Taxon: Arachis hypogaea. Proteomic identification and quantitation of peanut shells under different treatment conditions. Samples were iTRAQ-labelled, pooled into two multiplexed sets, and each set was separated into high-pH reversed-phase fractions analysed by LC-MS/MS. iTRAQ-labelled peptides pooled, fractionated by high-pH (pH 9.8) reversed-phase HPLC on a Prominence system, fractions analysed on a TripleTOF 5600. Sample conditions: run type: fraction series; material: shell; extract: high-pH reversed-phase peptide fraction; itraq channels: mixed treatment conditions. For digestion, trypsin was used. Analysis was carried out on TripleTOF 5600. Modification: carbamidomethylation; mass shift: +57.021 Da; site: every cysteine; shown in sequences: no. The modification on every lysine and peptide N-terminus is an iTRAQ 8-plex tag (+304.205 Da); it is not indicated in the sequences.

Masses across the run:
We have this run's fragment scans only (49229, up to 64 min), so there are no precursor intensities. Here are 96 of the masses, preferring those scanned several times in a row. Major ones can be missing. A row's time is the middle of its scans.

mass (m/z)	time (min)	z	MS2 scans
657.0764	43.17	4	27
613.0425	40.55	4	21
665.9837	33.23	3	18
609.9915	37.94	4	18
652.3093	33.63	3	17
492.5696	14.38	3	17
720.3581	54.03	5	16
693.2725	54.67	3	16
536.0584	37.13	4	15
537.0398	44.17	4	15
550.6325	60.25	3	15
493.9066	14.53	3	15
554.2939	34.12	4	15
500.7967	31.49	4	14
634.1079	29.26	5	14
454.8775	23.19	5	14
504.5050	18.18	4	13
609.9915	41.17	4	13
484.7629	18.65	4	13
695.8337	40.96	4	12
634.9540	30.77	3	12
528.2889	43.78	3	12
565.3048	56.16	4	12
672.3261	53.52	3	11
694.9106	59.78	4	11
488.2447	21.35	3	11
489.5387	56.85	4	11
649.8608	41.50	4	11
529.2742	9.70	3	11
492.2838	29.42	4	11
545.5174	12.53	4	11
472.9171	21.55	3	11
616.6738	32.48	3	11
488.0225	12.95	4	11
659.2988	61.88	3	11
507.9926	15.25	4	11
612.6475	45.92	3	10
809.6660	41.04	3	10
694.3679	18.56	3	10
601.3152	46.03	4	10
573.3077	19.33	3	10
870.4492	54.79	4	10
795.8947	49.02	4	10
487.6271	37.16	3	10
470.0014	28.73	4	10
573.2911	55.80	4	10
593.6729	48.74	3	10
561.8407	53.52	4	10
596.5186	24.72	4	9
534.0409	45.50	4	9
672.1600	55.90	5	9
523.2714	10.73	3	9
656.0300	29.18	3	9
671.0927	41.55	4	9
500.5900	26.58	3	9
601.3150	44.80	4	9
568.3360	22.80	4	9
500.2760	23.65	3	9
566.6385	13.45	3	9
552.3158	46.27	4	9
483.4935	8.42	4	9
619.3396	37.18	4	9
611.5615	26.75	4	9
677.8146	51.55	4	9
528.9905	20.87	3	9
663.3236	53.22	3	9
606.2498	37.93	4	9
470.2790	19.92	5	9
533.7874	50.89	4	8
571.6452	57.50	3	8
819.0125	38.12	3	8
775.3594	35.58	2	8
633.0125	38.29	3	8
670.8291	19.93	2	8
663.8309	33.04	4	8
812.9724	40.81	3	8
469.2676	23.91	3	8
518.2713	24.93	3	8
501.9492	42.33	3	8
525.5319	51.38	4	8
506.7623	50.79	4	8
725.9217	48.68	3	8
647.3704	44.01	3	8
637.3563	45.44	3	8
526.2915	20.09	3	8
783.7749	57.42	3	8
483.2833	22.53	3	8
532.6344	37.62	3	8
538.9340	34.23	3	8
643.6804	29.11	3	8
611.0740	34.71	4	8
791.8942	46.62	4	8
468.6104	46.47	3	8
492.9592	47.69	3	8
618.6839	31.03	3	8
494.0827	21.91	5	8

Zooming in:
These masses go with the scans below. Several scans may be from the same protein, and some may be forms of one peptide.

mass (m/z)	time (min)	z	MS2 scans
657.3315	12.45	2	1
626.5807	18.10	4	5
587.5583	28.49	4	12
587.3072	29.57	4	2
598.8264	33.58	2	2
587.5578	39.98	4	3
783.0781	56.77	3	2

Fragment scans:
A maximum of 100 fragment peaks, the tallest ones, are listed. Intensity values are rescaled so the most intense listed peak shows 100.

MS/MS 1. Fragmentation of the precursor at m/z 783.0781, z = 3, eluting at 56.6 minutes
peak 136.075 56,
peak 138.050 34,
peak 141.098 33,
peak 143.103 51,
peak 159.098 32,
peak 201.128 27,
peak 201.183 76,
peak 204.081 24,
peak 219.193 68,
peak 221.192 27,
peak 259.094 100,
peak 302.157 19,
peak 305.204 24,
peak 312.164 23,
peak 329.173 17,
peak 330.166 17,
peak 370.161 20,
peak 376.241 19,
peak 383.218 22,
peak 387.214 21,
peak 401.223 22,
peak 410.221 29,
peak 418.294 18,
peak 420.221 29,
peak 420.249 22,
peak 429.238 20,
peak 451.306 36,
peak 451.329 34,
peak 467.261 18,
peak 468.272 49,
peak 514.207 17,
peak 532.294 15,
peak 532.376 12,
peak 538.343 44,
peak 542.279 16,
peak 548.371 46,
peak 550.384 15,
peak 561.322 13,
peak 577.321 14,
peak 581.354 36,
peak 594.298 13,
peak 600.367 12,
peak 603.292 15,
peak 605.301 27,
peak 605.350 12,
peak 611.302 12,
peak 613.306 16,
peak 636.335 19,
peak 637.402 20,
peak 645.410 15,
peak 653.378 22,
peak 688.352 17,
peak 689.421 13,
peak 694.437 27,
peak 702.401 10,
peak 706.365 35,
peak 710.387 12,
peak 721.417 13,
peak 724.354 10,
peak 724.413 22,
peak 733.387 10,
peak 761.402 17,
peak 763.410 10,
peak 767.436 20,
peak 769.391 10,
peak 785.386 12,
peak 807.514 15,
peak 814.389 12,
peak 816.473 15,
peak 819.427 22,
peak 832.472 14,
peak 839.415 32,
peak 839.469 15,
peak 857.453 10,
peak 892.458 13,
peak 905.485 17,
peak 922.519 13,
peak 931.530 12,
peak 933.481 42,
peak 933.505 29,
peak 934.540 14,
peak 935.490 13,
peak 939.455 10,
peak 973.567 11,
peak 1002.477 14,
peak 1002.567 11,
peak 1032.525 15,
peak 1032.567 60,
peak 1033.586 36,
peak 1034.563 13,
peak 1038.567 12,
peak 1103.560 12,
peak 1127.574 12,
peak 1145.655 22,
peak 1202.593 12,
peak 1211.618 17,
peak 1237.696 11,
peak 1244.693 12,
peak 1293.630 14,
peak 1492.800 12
Likeliest peptide: DGQTLNVLVTYDAN[Deamidated]SK
ID confidence: 99%
Source protein: Legume lectin domain-containing protein (Ahy_A09g041438, A0A445BCR7)
Assignments: imm Y (136.08), y_5^2 (420.22), b_1 (420.25), y_1 (451.33), y_2 (538.34), a_3 (577.32), b_3 (605.30), y_3-17 (636.34), y_3 (653.38), b_4-18 (688.35), b_4 (706.37), y_4 (724.41), b_5 (819.43), y_5 (839.42), a_6 (905.49), b_6 (933.51), y_6 (1002.48), b_7 (1032.57), b_7 iso1 (1033.59), y_7 (1103.56), b_8 (1145.66), y_8 (1202.59), b_9 (1244.69)

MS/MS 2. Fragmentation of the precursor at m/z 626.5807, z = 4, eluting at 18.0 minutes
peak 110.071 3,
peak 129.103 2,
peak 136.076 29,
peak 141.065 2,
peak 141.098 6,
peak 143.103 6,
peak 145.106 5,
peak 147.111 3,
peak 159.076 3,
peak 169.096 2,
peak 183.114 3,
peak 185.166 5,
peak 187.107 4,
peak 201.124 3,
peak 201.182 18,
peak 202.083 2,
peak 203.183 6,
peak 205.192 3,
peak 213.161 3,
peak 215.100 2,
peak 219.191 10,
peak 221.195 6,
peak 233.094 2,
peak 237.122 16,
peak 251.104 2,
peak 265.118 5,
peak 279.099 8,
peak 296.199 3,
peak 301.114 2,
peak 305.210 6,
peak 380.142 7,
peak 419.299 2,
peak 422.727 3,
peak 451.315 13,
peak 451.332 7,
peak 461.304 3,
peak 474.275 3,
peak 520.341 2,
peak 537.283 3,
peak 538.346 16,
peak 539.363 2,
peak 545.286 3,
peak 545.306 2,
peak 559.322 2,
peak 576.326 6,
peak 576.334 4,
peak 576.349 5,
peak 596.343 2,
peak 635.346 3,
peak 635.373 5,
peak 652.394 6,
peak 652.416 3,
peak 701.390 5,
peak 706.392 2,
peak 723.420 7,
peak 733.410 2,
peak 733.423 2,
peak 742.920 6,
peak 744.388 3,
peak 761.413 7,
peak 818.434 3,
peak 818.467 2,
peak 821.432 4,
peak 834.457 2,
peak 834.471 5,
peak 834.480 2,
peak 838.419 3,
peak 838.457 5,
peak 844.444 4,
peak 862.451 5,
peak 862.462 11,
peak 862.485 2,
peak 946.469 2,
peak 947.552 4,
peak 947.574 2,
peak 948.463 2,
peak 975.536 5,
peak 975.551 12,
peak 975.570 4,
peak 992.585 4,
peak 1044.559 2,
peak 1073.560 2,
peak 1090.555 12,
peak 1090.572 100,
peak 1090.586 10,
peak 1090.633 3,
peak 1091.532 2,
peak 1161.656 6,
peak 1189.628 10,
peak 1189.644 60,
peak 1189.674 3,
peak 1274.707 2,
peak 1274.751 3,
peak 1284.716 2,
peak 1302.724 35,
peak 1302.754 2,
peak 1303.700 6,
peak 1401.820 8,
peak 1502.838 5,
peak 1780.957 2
Relative to scan 1, the neutral mass is about 156.08 Da heavier. Shared peaks include that scan's y_2. Moved by the same mass: scan 1's b_1 to 576.33 (b_2 here), b_4 to 862.46 (b_5 here).
Likeliest peptide: RDGQTLN[Deamidated]VLVTYDANSK
ID confidence: 99%
Source protein: Legume lectin domain-containing protein (Ahy_A09g041438, A0A445BCR7)
Assignments: imm Y (136.08), int VT-18 (183.11), int VL-28 (185.17), int N[Deamidated]V-28 (187.11), int VT (201.12), int NS (202.08), int VL (213.16), int N[Deamidated]V (215.10), int TY-28 (237.12), int YD-28 (251.10), int TY (265.12), int YD (279.10), int DGQ (301.11), tag ion (305.21), int TYD (380.14), b_5-18^2 (422.73), y_1 (451.32), b_1 (461.30), y_2-18 (520.34), b_7-17^2 (537.28), y_2 (538.35), b_2-17 (559.32), b_2 (576.33), y_3-17 (635.37), y_3 (652.39), b_10^2 (701.39), y_4-17 (706.39), y_4 (723.42), a_4 (733.42), b_11-18^2 (742.92), b_4-17 (744.39), b_4 (761.41), y_12^2 (821.43), a_5 (834.47), y_5 (838.46), b_5-18 (844.44), b_5 (862.46), a_6 (947.55), b_6 (975.55), b_7-17 (1073.56), b_7 (1090.59), a_8 (1161.66), b_8 (1189.64), b_9-18 (1284.72), b_9 (1302.72), b_10 (1401.82), b_11 (1502.84), b_13 (1780.96)

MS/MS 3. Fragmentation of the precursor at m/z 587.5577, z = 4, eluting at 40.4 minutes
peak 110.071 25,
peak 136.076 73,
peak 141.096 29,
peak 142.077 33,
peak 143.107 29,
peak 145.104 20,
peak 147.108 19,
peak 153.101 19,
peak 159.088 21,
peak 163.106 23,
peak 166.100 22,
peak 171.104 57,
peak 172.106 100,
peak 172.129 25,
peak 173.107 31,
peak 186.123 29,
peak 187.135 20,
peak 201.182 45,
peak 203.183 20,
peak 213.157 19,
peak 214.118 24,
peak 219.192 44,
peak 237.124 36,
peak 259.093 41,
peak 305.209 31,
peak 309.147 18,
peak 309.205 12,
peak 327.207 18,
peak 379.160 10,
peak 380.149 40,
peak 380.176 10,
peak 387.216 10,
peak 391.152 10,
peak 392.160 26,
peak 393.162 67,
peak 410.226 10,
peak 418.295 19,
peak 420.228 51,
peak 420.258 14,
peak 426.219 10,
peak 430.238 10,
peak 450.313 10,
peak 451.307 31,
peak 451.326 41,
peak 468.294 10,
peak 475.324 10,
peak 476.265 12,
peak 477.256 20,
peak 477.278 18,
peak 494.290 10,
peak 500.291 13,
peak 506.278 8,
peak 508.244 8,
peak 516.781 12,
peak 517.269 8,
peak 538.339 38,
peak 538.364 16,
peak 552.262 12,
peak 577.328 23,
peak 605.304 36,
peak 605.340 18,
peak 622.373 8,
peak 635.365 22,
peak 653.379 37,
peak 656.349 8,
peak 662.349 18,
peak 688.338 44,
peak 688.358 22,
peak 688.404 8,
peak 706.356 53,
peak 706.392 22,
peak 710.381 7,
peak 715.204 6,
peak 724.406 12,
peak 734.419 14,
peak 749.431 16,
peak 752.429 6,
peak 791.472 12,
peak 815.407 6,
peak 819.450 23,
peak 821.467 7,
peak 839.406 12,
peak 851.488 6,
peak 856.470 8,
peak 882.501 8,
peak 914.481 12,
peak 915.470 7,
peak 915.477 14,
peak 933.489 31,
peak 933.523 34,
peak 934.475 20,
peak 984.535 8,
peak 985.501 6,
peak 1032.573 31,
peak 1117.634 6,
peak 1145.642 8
Same neutral mass as scan 1, at another charge, but 16 min earlier. Shared peaks include scan 1's b_6, b_7, b_8, y_1, y_2, y_3, y_4 and y_5.
Likeliest peptide: DGQTLNVLVTYDAN[Deamidated]SK
ID confidence: 98%
Source protein: Legume lectin domain-containing protein (Ahy_A09g041438, A0A445BCR7)
Assignments: imm Y (136.08), tag ion (305.21), b_1 (420.23), y_1 (451.33), b_2 (477.26), y_2 (538.34), y_7^2 (552.26), a_3 (577.33), b_3 (605.30), y_3-18 (635.37), y_3 (653.38), b_4-18 (688.36), b_4 (706.36), y_4-18 (706.39), y_4 (724.41), b_5 (819.45), y_12^2 (821.47), y_5 (839.41), b_6-18 (915.48), b_6 (933.49), y_6-17 (985.50), b_7 (1032.57), a_8 (1117.63), b_8 (1145.64)

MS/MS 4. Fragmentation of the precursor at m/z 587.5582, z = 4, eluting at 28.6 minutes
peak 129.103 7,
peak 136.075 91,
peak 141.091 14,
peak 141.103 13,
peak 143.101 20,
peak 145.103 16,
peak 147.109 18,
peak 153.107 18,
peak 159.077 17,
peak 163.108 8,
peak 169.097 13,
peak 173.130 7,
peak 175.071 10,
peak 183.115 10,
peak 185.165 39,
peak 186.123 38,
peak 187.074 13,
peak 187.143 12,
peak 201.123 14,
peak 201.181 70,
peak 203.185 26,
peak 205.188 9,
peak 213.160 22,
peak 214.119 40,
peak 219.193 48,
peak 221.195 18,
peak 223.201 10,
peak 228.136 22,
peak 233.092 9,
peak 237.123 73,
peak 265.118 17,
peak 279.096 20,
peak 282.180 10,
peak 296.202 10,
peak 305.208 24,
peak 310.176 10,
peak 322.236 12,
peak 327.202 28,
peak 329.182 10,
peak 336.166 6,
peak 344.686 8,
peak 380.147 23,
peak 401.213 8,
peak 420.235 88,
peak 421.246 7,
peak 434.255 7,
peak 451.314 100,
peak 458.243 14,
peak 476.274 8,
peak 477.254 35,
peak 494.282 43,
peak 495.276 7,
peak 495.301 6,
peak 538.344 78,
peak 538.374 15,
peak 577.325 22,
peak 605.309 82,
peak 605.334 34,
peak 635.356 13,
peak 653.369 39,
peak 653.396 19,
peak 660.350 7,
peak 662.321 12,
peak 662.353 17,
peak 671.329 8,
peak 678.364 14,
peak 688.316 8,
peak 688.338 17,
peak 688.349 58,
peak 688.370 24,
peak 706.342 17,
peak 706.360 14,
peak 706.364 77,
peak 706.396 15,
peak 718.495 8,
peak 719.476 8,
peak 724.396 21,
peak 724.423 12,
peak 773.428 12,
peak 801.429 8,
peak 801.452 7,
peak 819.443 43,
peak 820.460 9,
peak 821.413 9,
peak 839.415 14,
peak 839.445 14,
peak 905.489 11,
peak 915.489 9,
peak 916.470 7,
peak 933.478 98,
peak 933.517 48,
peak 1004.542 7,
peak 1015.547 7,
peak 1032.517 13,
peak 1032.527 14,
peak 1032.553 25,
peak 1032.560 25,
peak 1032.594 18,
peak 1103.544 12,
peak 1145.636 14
The same precursor as scan 3, but 12 min earlier. The peaks in common include scan 3's b_4, b_5, b_6, b_7, b_8, y_2, y_3 and y_4.
Likeliest peptide: DGQTLNVLVTYDAN[Deamidated]SK
ID confidence: 99%
Source protein: Legume lectin domain-containing protein (Ahy_A09g041438, A0A445BCR7)
Assignments: imm Y (136.08), int DA-28 (159.08), int VT-28 (173.13), int VT-18 (183.12), int VL-28 (185.17), int NV-28 (186.12), int DA (187.07), int VT (201.12), int VL (213.16), int NV (214.12), int LN (228.14), int TY-28 (237.12), int TY (265.12), int YD (279.10), tag ion (305.21), int LNV (327.20), int TLN (329.18), int TYD (380.15), b_1 (420.24), b_1 iso1 (421.25), y_1 (451.31), b_2 (477.25), y_2 (538.34), a_3 (577.33), b_3 (605.31), y_3-18 (635.36), y_3 (653.37), a_4 (678.36), b_4-18 (688.35), b_4 (706.36), y_4-18 (706.40), y_4 (724.42), b_5-18 (801.45), b_5 (819.44), b_5 iso1 (820.46), y_5-18 (821.41), y_5 (839.45), a_6 (905.49), b_6-18 (915.49), b_6-17 (916.47), b_6 (933.48), b_7-17 (1015.55), b_7 (1032.56), y_7 (1103.54), b_8 (1145.64)

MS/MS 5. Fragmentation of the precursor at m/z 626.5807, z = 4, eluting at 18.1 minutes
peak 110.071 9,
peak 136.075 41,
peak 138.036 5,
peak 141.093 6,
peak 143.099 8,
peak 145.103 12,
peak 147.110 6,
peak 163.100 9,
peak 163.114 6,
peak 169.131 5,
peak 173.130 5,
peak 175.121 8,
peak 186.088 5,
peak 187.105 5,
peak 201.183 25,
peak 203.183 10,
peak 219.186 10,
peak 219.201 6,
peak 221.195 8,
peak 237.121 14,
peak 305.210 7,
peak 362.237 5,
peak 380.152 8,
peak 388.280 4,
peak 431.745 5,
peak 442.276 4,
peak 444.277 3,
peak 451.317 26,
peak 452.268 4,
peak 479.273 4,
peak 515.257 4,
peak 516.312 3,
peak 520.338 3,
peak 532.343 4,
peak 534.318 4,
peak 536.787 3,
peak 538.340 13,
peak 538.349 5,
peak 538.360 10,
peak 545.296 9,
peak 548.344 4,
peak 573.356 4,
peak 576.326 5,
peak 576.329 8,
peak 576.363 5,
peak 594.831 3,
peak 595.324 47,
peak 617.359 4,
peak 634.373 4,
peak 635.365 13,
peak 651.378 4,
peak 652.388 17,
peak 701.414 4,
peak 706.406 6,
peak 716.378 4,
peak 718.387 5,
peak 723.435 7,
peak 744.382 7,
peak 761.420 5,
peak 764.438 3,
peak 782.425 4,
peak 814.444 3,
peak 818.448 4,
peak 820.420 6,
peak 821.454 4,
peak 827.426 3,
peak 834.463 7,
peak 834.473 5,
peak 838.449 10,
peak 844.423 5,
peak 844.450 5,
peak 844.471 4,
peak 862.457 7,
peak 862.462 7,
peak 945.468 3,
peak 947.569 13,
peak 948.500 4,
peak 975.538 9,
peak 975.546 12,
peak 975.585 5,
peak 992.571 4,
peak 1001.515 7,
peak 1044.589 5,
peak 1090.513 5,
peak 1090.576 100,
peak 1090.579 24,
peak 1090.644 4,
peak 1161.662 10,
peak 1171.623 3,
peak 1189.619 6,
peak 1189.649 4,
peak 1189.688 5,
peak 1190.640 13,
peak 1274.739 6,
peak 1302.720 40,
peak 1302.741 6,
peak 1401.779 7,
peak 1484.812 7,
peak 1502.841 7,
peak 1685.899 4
Same precursor as scan 2 and at about the same time. Shared peaks include that scan's b_8, b_9, b_11, y_1, y_2, y_3, y_4 and y_5.
Likeliest peptide: RDGQTLN[Deamidated]VLVTYDANSK
ID confidence: 98%
Source protein: Legume lectin domain-containing protein (Ahy_A09g041438, A0A445BCR7)
Assignments: imm Y (136.08), tag ion (305.21), b_5^2 (431.75), y_1 (451.32), b_6-18^2 (479.27), y_2-18 (520.34), b_7-18^2 (536.79), y_2 (538.35), a_2 (548.34), b_2 (576.33), b_8^2 (595.32), y_3-18 (634.37), y_3-17 (635.37), y_3 (652.39), b_10^2 (701.41), y_4-17 (706.41), y_4 (723.44), b_4-17 (744.38), b_4 (761.42), y_12^2 (821.45), a_5 (834.47), y_5 (838.45), b_5-18 (844.45), b_5 (862.46), b_6 (975.55), y_6 (1001.52), b_7 (1090.58), a_8 (1161.66), b_8-18 (1171.62), b_8 (1189.65), a_9 (1274.74), b_9 (1302.74), b_10 (1401.78), b_11-18 (1484.81), b_11 (1502.84)

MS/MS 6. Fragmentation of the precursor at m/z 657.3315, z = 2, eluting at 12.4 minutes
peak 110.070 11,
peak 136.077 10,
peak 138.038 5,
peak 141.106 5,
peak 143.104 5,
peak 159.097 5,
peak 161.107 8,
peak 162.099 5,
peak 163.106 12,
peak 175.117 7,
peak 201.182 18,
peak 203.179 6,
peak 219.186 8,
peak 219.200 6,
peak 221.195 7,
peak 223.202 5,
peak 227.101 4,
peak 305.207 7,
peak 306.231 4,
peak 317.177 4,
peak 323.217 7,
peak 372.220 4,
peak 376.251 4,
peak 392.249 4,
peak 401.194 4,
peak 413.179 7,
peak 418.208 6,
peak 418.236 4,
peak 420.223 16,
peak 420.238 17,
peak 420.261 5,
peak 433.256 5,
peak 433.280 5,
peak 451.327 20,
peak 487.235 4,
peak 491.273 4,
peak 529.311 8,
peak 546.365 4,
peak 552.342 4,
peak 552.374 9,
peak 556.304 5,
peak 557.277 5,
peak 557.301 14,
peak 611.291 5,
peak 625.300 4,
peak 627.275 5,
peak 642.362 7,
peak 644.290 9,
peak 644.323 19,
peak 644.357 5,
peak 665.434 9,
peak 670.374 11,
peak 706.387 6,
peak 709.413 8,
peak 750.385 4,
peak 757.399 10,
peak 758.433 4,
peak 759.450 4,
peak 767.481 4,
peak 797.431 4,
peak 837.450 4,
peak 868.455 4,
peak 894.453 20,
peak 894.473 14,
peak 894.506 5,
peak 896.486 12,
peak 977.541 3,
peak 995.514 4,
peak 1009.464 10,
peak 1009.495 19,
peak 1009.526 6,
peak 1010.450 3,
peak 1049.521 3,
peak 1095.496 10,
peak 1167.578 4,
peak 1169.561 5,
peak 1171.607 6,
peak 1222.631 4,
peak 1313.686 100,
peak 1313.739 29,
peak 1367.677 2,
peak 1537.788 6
Likeliest peptide: DHLPEWGR
ID confidence: 99%
Source protein: Legume lectin domain-containing protein (Ahy_A09g041438, A0A445BCR7)
Assignments: imm H (110.07), y_1 (175.12), tag ion (305.21), a_1 (392.25), y_3-17 (401.19), int PEW (413.18), y_3 (418.21), b_1 (420.24), a_2 (529.31), b_2 (557.30), y_5-17 (627.28), y_5 (644.32), b_3 (670.37), y_6 (757.40), y_7 (894.45), b_5 (896.49), prec (1313.69)

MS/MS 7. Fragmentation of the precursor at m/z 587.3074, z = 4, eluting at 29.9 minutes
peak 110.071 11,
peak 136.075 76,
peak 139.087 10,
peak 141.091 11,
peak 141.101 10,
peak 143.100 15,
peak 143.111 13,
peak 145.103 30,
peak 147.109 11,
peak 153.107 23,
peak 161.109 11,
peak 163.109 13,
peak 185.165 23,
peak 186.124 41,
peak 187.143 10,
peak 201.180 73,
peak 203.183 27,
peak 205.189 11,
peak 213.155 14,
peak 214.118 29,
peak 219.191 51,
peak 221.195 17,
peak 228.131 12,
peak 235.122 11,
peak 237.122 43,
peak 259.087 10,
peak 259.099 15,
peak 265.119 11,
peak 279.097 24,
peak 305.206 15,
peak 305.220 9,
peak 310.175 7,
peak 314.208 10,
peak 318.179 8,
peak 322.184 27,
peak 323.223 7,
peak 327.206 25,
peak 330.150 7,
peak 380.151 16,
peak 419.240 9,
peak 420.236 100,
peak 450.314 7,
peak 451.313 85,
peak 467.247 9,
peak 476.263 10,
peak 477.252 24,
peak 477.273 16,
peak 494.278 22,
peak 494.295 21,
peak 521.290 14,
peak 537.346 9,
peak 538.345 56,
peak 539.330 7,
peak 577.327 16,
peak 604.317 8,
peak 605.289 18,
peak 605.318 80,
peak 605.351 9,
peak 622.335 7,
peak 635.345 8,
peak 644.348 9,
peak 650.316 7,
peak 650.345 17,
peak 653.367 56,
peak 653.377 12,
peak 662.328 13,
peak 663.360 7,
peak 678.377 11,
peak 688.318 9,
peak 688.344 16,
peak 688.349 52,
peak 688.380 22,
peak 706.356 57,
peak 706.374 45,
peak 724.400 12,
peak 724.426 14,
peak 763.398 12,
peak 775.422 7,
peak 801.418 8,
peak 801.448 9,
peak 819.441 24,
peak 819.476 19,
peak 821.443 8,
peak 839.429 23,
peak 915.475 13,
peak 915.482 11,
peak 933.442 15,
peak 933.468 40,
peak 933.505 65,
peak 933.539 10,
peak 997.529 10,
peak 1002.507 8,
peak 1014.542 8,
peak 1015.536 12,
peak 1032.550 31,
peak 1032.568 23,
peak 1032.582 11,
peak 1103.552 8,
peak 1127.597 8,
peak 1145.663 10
Compared with scan 3, this peptide measures about 1.00 Da lighter. The peaks in common include that scan's b_1, b_2, b_3, b_5, b_6, b_7, b_8 and y_2.
Likeliest peptide: DGQTLNVLVTYDANSK
ID confidence: 99%
Source protein: Legume lectin domain-containing protein (Ahy_A09g041438, A0A445BCR7)
Assignments: imm Y (136.08), tag ion (305.21), int LVT (314.21), y_3-17^2 (318.18), int LNV (327.21), b_1 (420.24), y_1 (451.31), b_2 (477.25), int LVTY (477.27), y_2 (538.35), a_3 (577.33), b_3 (605.32), y_3-17 (635.35), a_4 (678.38), b_4-18 (688.35), b_4 (706.37), b_5-18 (801.45), b_5 (819.44), y_5-17 (821.44), b_6-18 (915.48), b_6 (933.51), b_7-18 (1014.54), b_7-17 (1015.54), b_7 (1032.57), b_8-18 (1127.60), b_8 (1145.66)

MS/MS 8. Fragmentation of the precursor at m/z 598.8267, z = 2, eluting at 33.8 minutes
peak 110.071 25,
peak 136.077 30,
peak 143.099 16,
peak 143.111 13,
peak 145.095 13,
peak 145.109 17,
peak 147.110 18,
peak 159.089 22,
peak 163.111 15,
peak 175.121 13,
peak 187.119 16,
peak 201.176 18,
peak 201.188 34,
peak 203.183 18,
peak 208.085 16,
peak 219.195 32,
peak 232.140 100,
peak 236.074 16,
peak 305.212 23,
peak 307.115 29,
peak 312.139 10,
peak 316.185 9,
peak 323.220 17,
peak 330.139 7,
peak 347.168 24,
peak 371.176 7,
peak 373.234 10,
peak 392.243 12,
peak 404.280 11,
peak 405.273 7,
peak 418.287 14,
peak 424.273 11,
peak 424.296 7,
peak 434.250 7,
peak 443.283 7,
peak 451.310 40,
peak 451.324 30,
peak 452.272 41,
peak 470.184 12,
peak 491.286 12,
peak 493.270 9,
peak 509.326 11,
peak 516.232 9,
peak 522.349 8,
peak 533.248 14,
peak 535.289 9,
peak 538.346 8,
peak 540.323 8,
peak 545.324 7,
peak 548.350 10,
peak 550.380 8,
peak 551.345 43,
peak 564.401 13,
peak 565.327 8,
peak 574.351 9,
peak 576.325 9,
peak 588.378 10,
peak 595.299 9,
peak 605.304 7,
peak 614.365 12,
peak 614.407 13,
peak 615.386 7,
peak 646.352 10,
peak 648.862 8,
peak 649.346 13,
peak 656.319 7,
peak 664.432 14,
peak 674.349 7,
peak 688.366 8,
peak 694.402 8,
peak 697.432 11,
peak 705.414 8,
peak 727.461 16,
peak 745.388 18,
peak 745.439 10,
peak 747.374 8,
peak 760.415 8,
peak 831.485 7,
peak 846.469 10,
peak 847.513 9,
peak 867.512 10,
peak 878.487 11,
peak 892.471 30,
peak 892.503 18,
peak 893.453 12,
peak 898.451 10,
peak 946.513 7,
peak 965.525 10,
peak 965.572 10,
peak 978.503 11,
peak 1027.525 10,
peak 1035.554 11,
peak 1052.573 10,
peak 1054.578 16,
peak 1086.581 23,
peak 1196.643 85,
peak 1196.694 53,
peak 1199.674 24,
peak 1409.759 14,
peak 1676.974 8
Likeliest peptide: FVLWN[Deamidated]GR
ID confidence: 99%
Source protein: Protoporphyrinogen oxidase (Ahy_B09g096138, A0A444XIS0)
Assignments: imm W (159.09), y_1 (175.12), y_2 (232.14), tag ion (305.21), y_3-17 (330.14), y_3 (347.17), a_1 (424.30), b_1 (452.27), y_4-17 (516.23), y_4 (533.25), b_2 (551.35), y_5 (646.35), b_3 (664.43), y_6 (745.39), b_5 (965.53)

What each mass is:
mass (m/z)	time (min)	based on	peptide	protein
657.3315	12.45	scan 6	DHLPEWGR	Legume lectin domain-containing protein (A0A445BCR7)
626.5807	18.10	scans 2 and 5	RDGQTLN[Deamidated]VLVTYDANSK	Legume lectin domain-containing protein (A0A445BCR7)
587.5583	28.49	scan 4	DGQTLNVLVTYDAN[Deamidated]SK	Legume lectin domain-containing protein (A0A445BCR7)
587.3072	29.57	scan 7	DGQTLNVLVTYDANSK	Legume lectin domain-containing protein (A0A445BCR7)
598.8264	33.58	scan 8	FVLWN[Deamidated]GR	Protoporphyrinogen oxidase (A0A444XIS0)
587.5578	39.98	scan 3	DGQTLNVLVTYDAN[Deamidated]SK	Legume lectin domain-containing protein (A0A445BCR7)
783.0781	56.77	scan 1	DGQTLNVLVTYDAN[Deamidated]SK	Legume lectin domain-containing protein (A0A445BCR7)

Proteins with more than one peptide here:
- Scans 1, 2, 3, 4, 5, 6 and 7: 3 peptides of Legume lectin domain-containing protein (Ahy_A09g041438, A0A445BCR7). These scans cover residues 194-210 and 234-241 of its 281 residues.